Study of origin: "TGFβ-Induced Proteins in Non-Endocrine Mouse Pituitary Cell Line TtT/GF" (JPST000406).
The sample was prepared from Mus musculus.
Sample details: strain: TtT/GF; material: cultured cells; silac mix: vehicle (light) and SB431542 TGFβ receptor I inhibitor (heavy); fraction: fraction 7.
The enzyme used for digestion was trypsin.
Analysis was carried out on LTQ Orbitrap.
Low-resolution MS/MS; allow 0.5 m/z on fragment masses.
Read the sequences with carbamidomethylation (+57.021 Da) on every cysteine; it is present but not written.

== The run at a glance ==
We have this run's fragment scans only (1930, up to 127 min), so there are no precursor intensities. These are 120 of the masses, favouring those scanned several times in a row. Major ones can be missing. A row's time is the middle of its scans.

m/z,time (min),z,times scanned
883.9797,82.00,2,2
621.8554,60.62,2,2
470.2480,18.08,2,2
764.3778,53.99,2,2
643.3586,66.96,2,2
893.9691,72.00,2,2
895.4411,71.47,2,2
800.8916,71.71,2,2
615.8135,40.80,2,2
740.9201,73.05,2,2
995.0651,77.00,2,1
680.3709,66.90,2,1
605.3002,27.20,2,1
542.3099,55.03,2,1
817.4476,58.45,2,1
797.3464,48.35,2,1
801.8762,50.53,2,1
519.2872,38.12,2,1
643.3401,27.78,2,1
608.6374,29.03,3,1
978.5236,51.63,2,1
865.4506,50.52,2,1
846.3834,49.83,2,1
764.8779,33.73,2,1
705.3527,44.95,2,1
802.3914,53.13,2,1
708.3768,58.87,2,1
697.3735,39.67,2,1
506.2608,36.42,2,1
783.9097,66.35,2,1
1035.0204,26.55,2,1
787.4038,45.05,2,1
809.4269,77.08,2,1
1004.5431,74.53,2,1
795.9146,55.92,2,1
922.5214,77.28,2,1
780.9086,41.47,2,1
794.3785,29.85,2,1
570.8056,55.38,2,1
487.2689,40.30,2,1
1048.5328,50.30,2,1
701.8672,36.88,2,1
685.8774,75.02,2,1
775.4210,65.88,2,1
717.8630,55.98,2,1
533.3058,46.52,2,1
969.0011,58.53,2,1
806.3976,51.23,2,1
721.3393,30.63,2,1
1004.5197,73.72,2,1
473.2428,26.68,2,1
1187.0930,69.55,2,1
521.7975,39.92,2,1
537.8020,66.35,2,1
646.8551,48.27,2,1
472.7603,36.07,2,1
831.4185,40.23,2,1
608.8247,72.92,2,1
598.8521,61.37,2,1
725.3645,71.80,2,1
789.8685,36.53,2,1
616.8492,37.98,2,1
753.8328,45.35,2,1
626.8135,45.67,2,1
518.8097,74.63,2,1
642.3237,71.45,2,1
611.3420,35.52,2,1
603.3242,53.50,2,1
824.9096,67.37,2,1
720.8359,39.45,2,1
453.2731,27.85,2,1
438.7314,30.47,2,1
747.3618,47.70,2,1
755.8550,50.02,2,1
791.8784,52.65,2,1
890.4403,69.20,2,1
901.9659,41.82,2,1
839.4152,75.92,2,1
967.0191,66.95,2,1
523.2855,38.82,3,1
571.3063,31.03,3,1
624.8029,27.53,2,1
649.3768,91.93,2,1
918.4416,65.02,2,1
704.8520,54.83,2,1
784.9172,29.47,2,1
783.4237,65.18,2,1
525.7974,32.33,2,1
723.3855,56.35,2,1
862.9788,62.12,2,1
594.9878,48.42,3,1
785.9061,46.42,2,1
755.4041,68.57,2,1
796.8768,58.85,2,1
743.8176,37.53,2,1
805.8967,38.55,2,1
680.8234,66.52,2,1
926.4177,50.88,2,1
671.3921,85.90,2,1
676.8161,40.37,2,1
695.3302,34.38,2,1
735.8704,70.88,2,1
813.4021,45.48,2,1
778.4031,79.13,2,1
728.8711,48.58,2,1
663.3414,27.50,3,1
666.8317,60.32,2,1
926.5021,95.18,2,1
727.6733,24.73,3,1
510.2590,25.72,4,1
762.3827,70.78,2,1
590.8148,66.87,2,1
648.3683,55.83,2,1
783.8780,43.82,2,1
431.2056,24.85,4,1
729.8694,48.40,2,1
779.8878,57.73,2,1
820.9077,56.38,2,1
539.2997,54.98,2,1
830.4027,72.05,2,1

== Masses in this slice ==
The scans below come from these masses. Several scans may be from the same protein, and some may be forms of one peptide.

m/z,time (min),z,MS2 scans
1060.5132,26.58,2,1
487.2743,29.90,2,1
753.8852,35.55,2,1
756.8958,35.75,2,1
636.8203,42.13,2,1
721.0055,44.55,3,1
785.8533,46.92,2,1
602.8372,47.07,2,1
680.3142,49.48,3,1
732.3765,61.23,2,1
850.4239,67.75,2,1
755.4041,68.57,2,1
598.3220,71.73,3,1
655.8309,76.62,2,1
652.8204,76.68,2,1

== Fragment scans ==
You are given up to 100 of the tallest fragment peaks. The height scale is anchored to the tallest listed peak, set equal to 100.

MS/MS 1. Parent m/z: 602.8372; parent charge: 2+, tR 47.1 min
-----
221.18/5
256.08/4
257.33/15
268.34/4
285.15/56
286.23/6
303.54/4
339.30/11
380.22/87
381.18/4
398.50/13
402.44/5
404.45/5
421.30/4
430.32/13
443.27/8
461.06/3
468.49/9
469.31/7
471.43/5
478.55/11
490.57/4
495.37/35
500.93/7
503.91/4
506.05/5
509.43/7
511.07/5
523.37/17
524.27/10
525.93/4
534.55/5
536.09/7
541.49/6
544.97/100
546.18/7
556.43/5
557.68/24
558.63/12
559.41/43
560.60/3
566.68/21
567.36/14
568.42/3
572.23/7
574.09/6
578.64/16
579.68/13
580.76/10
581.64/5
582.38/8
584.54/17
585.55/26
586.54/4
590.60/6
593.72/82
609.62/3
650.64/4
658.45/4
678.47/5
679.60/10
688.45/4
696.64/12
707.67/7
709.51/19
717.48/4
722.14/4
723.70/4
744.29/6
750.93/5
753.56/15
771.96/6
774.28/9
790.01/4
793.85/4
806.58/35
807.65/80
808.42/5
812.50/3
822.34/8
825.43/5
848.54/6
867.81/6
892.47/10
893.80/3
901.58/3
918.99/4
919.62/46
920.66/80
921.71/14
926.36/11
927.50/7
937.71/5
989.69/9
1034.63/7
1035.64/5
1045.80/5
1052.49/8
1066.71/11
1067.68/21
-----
Rank 1: HFLPEEISVK(+6), probability 99%
Identified fragments: {"257.33": "a2", "285.15": "b2", "339.30": "y3", "380.22": "b3-18", "381.18": "b3-18 isotope", "398.50": "b3", "495.37": "b4", "593.72": "precursor-18(2+)", "753.56": "b6", "807.65": "y7", "848.54": "b7-18", "920.66": "y8", "921.71": "y8 isotope", "1034.63": "b9-18", "1035.64": "b9-18 isotope", "1052.49": "b9", "1067.68": "y9"}

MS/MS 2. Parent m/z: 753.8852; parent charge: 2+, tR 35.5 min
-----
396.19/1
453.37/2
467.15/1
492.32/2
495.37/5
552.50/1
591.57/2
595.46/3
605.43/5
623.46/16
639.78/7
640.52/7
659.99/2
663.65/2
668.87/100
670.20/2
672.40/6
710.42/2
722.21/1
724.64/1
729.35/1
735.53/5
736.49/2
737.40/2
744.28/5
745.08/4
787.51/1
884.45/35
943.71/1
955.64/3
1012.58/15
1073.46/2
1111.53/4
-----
Rank 1: GIPGAVGAPGPAGASGDR, probability 90%
Identified fragments: {"495.37": "b6", "595.46": "a8", "605.43": "b8-18", "623.46": "b8", "668.87": "y16(2+)", "884.45": "y10", "955.64": "y11", "1012.58": "y12", "1111.53": "y13"}

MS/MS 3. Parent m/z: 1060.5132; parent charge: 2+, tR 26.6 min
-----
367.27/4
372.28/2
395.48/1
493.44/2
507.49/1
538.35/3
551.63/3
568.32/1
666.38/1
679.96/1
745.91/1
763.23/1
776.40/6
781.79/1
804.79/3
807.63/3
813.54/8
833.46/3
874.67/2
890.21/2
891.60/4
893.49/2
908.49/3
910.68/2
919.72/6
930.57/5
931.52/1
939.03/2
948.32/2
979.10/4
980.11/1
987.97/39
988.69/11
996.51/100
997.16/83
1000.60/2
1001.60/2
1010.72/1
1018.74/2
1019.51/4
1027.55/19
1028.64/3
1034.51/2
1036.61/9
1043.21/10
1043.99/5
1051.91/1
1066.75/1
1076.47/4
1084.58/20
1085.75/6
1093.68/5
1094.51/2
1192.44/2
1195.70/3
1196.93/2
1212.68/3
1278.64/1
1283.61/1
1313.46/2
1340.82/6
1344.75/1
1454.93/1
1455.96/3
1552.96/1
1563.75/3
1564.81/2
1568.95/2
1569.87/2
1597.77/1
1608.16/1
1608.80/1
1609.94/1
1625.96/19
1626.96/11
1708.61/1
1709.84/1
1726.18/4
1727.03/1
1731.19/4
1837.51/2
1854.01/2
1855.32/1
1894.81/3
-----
Rank 1: GAPGPDGNNGAQGPPGPQGVQGGK(+6), probability 99%
Identified fragments: {"551.63": "y6", "776.40": "y8", "813.54": "y18(2+)", "833.46": "y9", "891.60": "b11-17", "908.49": "b11", "919.72": "y20(2+)", "930.57": "y10", "931.52": "y10 isotope", "987.97": "y22-18(2+)", "996.51": "y22(2+)", "1018.74": "b12-18", "1019.51": "b12-17", "1027.55": "y11", "1028.64": "y11 isotope", "1036.61": "b12", "1076.47": "b13-17", "1084.58": "y12", "1085.75": "y12 isotope", "1093.68": "b13", "1094.51": "b13 isotope", "1195.70": "y13-17", "1212.68": "y13", "1340.82": "y15", "1569.87": "b18", "1625.96": "y18", "1854.01": "b21"}

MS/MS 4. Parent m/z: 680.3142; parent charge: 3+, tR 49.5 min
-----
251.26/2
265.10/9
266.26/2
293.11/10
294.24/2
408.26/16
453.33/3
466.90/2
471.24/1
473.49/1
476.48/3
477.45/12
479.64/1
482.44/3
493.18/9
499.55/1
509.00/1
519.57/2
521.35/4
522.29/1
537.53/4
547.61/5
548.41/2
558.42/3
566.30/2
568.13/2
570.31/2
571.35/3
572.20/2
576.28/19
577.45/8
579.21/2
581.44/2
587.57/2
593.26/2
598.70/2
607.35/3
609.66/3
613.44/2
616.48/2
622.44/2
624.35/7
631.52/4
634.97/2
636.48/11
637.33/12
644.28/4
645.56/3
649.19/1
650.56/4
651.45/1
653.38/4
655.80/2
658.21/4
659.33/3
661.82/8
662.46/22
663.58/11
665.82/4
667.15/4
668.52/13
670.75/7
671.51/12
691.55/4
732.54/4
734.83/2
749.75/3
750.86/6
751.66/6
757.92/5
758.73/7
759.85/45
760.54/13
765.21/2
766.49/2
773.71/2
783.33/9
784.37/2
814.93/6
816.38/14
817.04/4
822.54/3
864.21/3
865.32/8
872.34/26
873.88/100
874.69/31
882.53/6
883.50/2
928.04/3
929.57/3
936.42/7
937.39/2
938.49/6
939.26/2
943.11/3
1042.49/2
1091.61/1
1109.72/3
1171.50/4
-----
Rank 1: YEDICPSTHNMDVPNIK(+6), probability 99%
Identified fragments: {"265.10": "a2", "293.11": "b2", "408.26": "b3", "477.45": "y4", "493.18": "a4", "521.35": "b4", "522.29": "b4 isotope", "576.28": "y5", "577.45": "y5 isotope", "631.52": "y11(2+)", "691.55": "y6", "759.85": "y13(2+)", "816.38": "y14(2+)", "822.54": "y7", "865.32": "b7", "873.88": "y15(2+)", "936.42": "y8", "937.39": "y8 isotope"}

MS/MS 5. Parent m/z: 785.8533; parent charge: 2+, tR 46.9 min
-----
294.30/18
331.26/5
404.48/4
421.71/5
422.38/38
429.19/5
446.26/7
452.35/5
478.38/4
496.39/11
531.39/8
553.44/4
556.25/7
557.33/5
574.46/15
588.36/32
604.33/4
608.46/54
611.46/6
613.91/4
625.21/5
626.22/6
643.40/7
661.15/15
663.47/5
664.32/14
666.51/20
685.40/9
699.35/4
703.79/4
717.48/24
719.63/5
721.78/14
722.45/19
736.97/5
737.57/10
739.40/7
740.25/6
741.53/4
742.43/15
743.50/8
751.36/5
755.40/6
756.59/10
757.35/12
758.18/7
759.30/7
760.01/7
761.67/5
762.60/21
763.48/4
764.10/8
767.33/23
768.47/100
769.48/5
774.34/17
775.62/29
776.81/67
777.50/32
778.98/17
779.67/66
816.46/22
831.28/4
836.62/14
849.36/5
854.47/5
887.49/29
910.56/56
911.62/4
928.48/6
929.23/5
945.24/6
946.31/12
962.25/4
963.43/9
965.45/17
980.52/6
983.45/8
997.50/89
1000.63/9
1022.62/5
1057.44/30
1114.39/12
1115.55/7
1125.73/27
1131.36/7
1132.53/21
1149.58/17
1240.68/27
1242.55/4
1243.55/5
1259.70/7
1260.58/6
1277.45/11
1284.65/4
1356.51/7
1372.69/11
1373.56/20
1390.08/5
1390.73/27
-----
Rank 1: SNEDQSMGNWQIR(+6), probability 99%
Identified fragments: {"294.30": "y2", "331.26": "b3", "422.38": "y3", "429.19": "b4-17", "446.26": "b4", "556.25": "b5-18", "608.46": "y4", "643.40": "b6-18", "685.40": "y11(2+)", "722.45": "y5", "742.43": "y12(2+)", "774.34": "b7-18", "776.81": "precursor-18(2+)", "779.67": "y6", "831.28": "b8-18", "849.36": "b8", "910.56": "y7", "911.62": "y7 isotope", "963.43": "b9", "980.52": "y8-17", "997.50": "y8", "1125.73": "y9", "1132.53": "b10-17", "1149.58": "b10", "1240.68": "y10", "1277.45": "b11", "1372.69": "b12-18", "1373.56": "b12-17", "1390.73": "b12"}

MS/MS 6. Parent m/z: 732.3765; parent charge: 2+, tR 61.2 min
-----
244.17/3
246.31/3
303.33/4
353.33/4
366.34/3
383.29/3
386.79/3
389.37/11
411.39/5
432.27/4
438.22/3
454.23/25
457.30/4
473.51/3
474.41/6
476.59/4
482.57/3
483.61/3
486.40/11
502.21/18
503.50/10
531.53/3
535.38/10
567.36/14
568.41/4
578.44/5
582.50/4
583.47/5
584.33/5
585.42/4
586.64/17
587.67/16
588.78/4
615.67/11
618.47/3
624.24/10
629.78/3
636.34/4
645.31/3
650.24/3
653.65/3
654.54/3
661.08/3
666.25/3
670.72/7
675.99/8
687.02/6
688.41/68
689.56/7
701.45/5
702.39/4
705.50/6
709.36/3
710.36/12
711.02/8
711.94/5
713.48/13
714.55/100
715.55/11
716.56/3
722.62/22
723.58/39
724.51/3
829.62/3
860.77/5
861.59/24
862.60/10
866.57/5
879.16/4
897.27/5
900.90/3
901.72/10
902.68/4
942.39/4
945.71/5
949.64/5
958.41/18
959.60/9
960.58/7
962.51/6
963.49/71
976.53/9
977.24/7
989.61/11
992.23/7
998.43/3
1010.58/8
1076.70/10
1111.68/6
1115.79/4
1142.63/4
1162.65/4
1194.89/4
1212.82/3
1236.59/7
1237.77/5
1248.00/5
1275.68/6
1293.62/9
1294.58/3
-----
Rank 1: DTNGSQFFITTVK(+6), probability 99%
Identified fragments: {"353.33": "y3", "454.23": "y4", "457.30": "b5-18", "486.40": "y8-18(2+)", "567.36": "y5", "568.41": "y5 isotope", "624.24": "y11(2+)", "714.55": "y6", "715.55": "y6 isotope", "723.58": "precursor-18(2+)", "861.59": "y7", "862.60": "y7 isotope", "897.27": "b8", "989.61": "y8", "1010.58": "b9", "1076.70": "y9", "1111.68": "b10", "1293.62": "b12-18"}

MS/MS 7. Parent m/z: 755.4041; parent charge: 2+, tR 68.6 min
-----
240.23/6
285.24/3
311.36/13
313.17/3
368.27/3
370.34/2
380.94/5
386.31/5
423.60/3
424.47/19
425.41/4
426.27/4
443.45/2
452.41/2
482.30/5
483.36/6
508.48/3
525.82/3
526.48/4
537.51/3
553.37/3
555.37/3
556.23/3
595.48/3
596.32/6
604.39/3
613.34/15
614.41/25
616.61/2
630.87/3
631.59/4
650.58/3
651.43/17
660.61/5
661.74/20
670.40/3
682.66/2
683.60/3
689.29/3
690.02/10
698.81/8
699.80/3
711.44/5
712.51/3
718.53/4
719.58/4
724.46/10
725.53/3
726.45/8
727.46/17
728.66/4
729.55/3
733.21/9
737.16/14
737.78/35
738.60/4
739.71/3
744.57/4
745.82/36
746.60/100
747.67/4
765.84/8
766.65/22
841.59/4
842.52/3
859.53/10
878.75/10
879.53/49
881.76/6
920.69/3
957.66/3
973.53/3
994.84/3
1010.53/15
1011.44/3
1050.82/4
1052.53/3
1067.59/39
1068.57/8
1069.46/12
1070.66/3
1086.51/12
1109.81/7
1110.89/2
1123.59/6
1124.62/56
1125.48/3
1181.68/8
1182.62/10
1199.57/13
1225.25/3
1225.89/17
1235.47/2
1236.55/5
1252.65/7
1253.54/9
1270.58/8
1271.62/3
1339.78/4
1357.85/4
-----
Rank 1: IGNTGGMLDNILASK(+6), probability 99%
Identified fragments: {"240.23": "y2", "285.24": "b3", "311.36": "y3", "368.27": "b4-18", "386.31": "b4", "424.47": "y4", "425.41": "y4 isotope", "482.30": "b6-18", "483.36": "b6-17", "537.51": "y5", "613.34": "y12(2+) or b7-18", "651.43": "y6", "690.02": "y14-18(2+)", "726.45": "b8-18", "746.60": "precursor-18(2+)", "766.65": "y7", "859.53": "b9", "879.53": "y8", "973.53": "b10", "1010.53": "y9", "1011.44": "y9 isotope", "1067.59": "y10", "1069.46": "b11-17", "1086.51": "b11", "1124.62": "y11", "1125.48": "y11 isotope", "1181.68": "b12-18", "1182.62": "b12-17", "1199.57": "b12", "1252.65": "b13-18", "1253.54": "b13-17", "1270.58": "b13", "1271.62": "b13 isotope"}

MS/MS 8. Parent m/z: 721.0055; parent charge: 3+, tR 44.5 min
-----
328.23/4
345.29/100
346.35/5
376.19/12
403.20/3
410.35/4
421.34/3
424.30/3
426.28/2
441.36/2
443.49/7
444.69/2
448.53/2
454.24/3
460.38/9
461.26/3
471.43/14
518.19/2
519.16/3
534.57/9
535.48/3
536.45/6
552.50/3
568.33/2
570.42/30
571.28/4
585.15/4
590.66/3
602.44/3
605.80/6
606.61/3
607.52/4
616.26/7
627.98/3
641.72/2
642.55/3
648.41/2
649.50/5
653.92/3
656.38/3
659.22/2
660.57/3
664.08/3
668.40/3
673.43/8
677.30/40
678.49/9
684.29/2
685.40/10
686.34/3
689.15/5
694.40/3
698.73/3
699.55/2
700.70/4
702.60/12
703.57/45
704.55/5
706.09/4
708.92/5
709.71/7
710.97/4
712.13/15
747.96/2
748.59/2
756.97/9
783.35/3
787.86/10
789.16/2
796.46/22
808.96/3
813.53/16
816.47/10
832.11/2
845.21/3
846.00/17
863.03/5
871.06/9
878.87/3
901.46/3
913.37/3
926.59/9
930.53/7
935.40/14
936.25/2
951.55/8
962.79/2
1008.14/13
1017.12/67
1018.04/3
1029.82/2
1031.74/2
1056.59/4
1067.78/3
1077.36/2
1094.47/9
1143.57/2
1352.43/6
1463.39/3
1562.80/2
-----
Rank 1: KYEDICPSTHNMDVPNIK, probability 99%
Identified fragments: {"403.20": "b3-18", "421.34": "b3", "471.43": "y4", "534.57": "y9(2+)", "570.42": "y5", "571.28": "y5 isotope", "616.26": "b10(2+)", "649.50": "b5", "673.43": "b11(2+)", "677.30": "y12(2+)", "685.40": "y6", "686.34": "y6 isotope", "756.97": "y13(2+)", "796.46": "b13(2+)", "813.53": "y14(2+)", "816.47": "y7", "846.00": "b14(2+)", "871.06": "y15(2+)", "926.59": "y16-18(2+)", "930.53": "y8", "935.40": "y16(2+)", "951.55": "b16(2+)", "1008.14": "b17(2+) or y17-18(2+)", "1017.12": "y17(2+)", "1094.47": "b9"}

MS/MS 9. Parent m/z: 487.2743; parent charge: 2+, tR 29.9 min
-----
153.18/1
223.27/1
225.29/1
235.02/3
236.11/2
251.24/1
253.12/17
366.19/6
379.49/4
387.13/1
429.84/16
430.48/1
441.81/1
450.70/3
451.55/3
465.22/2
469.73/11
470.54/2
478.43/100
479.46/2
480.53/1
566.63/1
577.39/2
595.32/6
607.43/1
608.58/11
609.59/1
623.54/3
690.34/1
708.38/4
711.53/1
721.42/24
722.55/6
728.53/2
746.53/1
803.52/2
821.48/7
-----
Rank 1: DHINDIIK(+6), probability 99%
Identified fragments: {"153.18": "y1", "235.02": "b2-18", "253.12": "b2", "366.19": "b3", "379.49": "y3", "429.84": "y7(2+)", "478.43": "precursor-18(2+)", "577.39": "b5-18", "595.32": "b5", "608.58": "y5", "609.59": "y5 isotope", "708.38": "b6", "721.42": "y6", "722.55": "y6 isotope", "803.52": "b7-18", "821.48": "b7"}

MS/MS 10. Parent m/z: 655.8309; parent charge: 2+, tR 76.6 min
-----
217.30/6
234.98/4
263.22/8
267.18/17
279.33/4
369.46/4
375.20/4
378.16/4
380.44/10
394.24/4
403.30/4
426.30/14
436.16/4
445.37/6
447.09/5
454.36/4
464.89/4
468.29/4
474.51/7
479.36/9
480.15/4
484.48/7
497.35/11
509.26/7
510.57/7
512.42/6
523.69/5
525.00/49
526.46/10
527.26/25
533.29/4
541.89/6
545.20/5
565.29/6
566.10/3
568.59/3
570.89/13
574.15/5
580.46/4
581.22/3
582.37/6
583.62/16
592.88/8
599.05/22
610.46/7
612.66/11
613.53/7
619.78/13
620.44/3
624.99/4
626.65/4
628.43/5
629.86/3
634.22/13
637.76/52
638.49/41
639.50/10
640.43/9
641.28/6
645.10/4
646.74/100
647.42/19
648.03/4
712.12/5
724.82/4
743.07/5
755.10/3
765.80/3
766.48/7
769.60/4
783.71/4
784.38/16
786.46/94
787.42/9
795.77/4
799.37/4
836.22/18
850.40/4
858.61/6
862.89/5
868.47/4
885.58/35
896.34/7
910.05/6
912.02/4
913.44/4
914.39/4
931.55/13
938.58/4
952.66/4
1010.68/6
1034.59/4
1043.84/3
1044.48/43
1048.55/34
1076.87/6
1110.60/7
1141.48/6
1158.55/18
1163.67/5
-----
Rank 1: FDYVMQFLNK(+6), probability 99%
Identified fragments: {"263.22": "b2", "267.18": "y2", "380.44": "y3", "426.30": "b3", "497.35": "a4", "525.00": "y8(2+)", "527.26": "y4", "646.74": "precursor-18(2+)", "784.38": "b6", "786.46": "y6", "787.42": "y6 isotope", "868.47": "y7-17", "885.58": "y7", "913.44": "b7-18", "931.55": "b7", "1044.48": "b8", "1048.55": "y8", "1141.48": "b9-17", "1158.55": "b9", "1163.67": "y9"}

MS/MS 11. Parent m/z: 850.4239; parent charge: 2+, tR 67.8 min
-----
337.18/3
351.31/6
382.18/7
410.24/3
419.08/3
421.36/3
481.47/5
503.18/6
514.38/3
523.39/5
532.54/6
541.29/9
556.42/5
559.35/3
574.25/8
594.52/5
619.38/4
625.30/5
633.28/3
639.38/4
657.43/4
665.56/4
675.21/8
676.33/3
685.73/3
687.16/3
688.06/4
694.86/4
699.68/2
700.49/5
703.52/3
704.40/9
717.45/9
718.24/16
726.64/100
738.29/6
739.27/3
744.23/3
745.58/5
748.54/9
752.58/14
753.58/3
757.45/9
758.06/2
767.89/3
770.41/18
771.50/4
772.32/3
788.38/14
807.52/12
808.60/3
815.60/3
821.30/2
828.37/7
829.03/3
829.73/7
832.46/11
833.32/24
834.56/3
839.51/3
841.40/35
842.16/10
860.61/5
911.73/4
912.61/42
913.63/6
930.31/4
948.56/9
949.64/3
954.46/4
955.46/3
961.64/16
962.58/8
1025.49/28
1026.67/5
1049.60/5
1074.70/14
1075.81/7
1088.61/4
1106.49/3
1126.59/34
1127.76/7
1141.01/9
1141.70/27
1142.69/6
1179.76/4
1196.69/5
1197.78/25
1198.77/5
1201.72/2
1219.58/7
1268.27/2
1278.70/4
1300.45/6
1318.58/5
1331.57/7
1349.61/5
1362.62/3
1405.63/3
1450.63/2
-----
Rank 1: ADMGGAATICSAIVSAAK(+6), probability 99%
Identified fragments: {"481.47": "y5", "503.18": "b6", "556.42": "b7-18", "574.25": "b7", "594.52": "y6", "657.43": "b8-18", "665.56": "y7", "675.21": "b8", "676.33": "b8 isotope", "748.54": "y16-18(2+)", "752.58": "y8", "753.58": "y8 isotope", "757.45": "y16(2+)", "770.41": "b9-18", "771.50": "b9-18 isotope", "788.38": "b9", "841.40": "precursor-18(2+)", "912.61": "y9", "913.63": "y9 isotope", "948.56": "b10", "949.64": "b10 isotope", "1025.49": "y10", "1026.67": "y10 isotope", "1088.61": "b12-18", "1106.49": "b12", "1126.59": "y11", "1127.76": "y11 isotope", "1179.76": "y12-18", "1197.78": "y12", "1198.77": "y12 isotope", "1201.72": "b13-18", "1219.58": "b13", "1318.58": "b14", "1405.63": "b15"}

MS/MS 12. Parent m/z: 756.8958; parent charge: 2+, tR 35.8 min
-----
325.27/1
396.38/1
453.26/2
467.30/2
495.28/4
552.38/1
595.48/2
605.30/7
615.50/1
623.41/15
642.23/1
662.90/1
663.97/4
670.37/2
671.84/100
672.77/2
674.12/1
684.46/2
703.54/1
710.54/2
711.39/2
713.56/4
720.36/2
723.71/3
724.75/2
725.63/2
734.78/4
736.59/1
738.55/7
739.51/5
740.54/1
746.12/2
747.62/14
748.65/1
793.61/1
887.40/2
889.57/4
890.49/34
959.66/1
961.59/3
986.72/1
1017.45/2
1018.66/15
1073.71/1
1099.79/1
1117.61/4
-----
Relative to scan 2, this peptide measures about 6.02 Da heavier. Shared peaks include scan 2's b6 and b8. Shifted by that mass, divided by the ion's charge: that scan's y10 to 890.49, y11 to 961.59, y12 to 1018.66, y13 to 1117.61, y16(2+) to 671.84.
Rank 1: GIPGAVGAPGPAGASGDR(+6), probability 99%
Identified fragments: {"495.28": "b6", "595.48": "a8", "605.30": "b8-18", "623.41": "b8", "671.84": "y16(2+)", "720.36": "b9", "747.62": "precursor-18(2+)", "890.49": "y10", "961.59": "y11", "1018.66": "y12", "1117.61": "y13"}

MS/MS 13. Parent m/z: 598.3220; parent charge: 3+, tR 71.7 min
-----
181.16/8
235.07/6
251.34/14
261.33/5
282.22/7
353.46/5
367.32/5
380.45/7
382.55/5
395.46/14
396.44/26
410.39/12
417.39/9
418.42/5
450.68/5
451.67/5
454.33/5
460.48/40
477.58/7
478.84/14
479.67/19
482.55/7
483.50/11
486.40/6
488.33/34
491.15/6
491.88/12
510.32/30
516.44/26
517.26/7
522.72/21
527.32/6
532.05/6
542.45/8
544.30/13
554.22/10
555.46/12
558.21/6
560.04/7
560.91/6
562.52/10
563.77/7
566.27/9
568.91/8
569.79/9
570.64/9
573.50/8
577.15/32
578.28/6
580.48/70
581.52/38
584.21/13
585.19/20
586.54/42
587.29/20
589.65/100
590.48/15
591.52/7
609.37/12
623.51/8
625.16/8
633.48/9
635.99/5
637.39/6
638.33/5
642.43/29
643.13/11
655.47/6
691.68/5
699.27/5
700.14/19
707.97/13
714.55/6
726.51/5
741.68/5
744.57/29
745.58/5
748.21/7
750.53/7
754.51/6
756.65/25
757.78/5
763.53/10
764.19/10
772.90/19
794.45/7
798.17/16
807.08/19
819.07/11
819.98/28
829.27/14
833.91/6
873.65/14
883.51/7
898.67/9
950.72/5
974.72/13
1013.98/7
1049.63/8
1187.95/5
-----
Rank 1: HASSILPITEFSDITR(+6), probability 99%
Identified fragments: {"282.22": "y2", "395.46": "y3", "410.39": "b8(2+)", "460.48": "b9(2+)", "478.84": "y8-18(2+)", "510.32": "y4", "516.44": "b10-18(2+)", "544.30": "y9(2+)", "609.37": "b6", "633.48": "b12-18(2+)", "642.43": "b12(2+)", "700.14": "b13(2+)", "744.57": "y6", "745.58": "y6 isotope", "756.65": "b14(2+)", "798.17": "b15-18(2+)", "807.08": "b15(2+)", "873.65": "y7", "1049.63": "b10"}

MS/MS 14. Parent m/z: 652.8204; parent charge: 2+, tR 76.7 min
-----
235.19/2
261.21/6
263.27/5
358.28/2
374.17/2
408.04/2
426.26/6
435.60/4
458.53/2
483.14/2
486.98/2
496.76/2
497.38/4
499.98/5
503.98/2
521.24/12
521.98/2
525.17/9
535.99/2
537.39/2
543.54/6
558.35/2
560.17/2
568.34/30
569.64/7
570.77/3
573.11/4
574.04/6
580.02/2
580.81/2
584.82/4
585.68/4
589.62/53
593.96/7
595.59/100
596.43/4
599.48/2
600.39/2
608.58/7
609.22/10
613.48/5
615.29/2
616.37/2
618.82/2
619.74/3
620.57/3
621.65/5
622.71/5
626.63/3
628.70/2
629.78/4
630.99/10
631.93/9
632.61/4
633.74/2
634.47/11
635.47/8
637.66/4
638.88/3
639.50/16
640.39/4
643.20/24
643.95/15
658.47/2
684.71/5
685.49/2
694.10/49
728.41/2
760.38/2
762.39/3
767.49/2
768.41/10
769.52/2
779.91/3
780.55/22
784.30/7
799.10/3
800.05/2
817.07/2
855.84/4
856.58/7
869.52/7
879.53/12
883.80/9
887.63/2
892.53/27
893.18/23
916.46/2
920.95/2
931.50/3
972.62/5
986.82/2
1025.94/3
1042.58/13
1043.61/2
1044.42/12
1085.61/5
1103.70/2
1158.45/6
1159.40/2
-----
Compared with scan 10, the neutral mass is about 6.02 Da lighter. The peaks in common include scan 10's b3, b6, b7, b8 and b9. Shifted by that mass: that scan's y2 to 261.21, y3 to 374.17, y4 to 521.24, y6 to 780.55, y7 to 879.53.
Rank 1: FDYVMQFLNK, probability 99%
Identified fragments: {"261.21": "y2", "374.17": "y3", "408.04": "b3-18", "426.26": "b3", "521.24": "y4", "525.17": "b4", "762.39": "y6-18", "780.55": "y6", "784.30": "b6", "879.53": "y7", "931.50": "b7", "1042.58": "y8", "1043.61": "y8 isotope", "1044.42": "b8", "1158.45": "b9", "1159.40": "b9 isotope"}

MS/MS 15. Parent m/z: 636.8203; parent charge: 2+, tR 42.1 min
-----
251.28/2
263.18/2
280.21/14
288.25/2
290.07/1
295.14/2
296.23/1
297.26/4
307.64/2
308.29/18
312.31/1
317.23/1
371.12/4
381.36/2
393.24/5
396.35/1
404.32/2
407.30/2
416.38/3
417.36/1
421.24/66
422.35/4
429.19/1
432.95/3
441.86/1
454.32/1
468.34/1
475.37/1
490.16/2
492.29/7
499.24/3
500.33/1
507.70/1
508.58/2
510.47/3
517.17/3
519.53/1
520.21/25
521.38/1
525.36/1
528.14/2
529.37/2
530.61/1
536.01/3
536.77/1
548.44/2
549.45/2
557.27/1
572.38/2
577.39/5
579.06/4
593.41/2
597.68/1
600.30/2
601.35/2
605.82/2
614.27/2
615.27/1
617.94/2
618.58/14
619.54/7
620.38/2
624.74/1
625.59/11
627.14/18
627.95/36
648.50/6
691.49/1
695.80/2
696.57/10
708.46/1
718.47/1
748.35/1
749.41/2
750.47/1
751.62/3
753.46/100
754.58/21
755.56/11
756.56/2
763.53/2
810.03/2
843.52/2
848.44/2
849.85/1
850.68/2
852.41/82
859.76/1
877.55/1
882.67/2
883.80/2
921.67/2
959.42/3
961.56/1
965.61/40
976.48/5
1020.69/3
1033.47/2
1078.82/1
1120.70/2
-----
Rank 1: CFIVGADNVGSK(+6), probability 99%
Identified fragments: {"280.21": "a2 or y3-17", "297.26": "y3", "308.29": "b2", "393.24": "a3", "421.24": "b3", "422.35": "b3 isotope", "510.47": "y5", "520.21": "b4", "521.38": "b4 isotope", "577.39": "b5", "625.59": "y6", "627.95": "precursor-18(2+)", "648.50": "b6", "696.57": "y7", "753.46": "y8", "754.58": "y8 isotope", "763.53": "b7", "852.41": "y9", "959.42": "b9-17", "965.61": "y10", "976.48": "b9", "1120.70": "b11"}

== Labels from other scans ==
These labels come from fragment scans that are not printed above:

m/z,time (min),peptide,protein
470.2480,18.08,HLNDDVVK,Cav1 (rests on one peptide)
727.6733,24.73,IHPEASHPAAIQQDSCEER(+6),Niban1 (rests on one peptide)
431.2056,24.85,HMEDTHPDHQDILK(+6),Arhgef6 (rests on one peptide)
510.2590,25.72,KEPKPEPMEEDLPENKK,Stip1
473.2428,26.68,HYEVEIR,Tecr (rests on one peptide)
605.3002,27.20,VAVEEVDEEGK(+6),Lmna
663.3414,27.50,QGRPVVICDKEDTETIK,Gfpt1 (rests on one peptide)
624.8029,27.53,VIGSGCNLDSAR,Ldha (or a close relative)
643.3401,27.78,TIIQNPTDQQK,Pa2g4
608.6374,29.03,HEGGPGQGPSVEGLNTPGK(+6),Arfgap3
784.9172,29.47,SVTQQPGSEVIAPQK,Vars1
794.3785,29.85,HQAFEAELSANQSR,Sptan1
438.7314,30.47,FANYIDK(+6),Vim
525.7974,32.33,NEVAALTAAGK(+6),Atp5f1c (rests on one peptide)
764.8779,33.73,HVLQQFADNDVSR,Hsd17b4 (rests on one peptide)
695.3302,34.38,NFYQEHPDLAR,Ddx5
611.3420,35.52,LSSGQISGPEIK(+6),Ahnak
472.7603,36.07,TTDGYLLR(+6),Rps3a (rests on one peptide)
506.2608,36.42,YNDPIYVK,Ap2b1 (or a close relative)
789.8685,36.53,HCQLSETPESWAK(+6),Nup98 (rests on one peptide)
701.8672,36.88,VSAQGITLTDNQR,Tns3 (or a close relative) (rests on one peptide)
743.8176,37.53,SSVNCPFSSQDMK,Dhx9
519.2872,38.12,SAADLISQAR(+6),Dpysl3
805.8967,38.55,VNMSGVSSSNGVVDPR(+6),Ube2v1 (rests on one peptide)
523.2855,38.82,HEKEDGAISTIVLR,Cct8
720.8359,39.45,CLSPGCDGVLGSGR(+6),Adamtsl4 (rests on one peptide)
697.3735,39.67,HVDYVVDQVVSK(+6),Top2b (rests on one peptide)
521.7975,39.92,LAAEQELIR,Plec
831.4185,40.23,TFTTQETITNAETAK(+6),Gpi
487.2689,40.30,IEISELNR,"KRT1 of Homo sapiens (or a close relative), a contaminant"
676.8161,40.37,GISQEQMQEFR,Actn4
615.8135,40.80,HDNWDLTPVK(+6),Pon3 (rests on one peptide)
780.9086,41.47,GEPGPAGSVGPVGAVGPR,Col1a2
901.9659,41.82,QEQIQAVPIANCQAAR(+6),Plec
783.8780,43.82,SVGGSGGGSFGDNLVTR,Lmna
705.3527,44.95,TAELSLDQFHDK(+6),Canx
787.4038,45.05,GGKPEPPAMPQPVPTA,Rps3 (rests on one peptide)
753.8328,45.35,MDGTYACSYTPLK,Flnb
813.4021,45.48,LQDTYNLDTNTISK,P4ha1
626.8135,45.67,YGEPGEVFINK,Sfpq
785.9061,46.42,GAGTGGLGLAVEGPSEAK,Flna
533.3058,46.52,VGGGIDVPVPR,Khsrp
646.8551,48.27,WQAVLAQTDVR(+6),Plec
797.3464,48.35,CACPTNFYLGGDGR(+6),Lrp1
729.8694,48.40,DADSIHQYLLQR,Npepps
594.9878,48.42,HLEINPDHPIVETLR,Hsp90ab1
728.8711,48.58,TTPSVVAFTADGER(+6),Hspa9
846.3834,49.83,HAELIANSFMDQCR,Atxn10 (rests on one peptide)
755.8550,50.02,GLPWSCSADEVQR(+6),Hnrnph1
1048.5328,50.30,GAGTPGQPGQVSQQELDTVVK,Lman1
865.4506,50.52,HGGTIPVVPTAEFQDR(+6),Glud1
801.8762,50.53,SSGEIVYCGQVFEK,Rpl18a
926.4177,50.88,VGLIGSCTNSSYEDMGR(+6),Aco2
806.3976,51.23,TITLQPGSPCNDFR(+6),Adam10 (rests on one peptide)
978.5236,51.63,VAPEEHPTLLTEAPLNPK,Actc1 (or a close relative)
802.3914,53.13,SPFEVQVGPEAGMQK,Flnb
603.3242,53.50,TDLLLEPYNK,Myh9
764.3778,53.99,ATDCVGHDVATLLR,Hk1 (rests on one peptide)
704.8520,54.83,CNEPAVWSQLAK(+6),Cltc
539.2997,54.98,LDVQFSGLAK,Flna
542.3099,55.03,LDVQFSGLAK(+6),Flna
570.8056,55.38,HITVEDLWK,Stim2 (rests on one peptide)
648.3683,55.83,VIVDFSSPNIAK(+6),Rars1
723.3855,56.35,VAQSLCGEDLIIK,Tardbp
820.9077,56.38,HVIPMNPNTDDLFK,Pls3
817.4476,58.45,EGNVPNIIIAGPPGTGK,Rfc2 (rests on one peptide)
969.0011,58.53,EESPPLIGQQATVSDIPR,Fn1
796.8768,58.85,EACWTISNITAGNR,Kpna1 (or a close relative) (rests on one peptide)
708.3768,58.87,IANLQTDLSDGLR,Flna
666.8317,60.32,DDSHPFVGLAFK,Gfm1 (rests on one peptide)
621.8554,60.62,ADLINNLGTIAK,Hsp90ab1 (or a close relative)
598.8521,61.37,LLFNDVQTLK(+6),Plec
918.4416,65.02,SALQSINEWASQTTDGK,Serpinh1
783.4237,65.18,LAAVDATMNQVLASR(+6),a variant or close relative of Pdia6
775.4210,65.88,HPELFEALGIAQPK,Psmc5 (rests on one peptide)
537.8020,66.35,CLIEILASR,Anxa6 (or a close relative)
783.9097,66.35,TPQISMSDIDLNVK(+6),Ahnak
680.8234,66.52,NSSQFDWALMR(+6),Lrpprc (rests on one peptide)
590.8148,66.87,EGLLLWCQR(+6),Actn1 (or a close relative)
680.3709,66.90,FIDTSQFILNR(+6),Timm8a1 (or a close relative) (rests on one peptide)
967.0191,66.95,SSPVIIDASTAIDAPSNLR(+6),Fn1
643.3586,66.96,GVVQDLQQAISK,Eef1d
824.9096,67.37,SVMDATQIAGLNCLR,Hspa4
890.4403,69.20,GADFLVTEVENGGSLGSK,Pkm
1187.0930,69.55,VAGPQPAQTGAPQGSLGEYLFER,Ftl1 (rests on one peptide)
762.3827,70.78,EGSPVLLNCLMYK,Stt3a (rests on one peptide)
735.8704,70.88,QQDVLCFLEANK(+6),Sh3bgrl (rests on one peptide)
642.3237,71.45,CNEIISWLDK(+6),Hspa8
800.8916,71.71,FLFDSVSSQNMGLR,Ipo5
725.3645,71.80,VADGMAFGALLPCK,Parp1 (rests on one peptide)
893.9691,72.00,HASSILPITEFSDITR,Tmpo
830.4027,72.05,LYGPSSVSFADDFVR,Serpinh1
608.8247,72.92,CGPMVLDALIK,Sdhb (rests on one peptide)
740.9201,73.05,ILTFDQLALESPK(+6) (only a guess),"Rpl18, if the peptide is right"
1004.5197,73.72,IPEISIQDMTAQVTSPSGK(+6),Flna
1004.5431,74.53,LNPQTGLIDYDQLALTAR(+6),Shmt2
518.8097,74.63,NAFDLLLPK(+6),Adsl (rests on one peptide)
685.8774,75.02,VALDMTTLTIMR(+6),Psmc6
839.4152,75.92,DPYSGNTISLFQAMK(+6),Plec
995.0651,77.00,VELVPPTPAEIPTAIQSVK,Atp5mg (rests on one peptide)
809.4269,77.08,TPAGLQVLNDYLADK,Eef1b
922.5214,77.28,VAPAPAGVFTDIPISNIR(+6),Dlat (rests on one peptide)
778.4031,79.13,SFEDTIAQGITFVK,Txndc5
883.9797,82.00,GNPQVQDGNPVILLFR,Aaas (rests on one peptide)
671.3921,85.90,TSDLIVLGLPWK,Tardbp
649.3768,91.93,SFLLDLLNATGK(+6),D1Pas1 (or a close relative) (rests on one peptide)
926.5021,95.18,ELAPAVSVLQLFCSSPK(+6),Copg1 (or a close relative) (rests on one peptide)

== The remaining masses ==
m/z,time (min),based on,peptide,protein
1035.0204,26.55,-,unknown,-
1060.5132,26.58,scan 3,GAPGPDGNNGAQGPPGPQGVQGGK(+6),Col1a2
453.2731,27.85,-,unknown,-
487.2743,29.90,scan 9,DHINDIIK(+6),Iqgap1
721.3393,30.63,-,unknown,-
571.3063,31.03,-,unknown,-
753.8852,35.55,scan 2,GIPGAVGAPGPAGASGDR,Col1a2
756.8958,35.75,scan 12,GIPGAVGAPGPAGASGDR(+6),Col1a2
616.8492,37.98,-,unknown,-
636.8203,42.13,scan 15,CFIVGADNVGSK(+6),Rplp0
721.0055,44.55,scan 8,KYEDICPSTHNMDVPNIK,Eif5a (or a close relative)
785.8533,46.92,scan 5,SNEDQSMGNWQIR(+6),Lmna
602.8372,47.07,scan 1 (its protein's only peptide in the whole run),HFLPEEISVK(+6),Hspb6 (rests on one peptide)
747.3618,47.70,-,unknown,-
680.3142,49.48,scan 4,YEDICPSTHNMDVPNIK(+6),Eif5a (or a close relative)
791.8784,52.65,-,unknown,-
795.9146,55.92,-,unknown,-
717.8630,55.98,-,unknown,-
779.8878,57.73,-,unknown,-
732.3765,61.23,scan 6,DTNGSQFFITTVK(+6),Ppib
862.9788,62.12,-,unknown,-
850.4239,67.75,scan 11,ADMGGAATICSAIVSAAK(+6),Lap3
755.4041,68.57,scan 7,IGNTGGMLDNILASK(+6),Acly
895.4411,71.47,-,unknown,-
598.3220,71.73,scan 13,HASSILPITEFSDITR(+6),Tmpo
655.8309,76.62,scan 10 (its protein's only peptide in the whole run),FDYVMQFLNK(+6),Gls (rests on one peptide)
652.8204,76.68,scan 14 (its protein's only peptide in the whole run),FDYVMQFLNK,Gls (rests on one peptide)

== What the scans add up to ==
- Scans 2, 3 and 12: 2 peptides of Collagen alpha-2(I) chain (Col1a2, Q01149). These scans cover residues 526-549 and 682-699 of its 1372 residues.
- Scans 4 and 8: 2 peptides of Eukaryotic translation initiation factor 5A-1 (Eif5a, P63242). These scans cover residues 68-85 of its 154 residues. Each could also come from a close relative.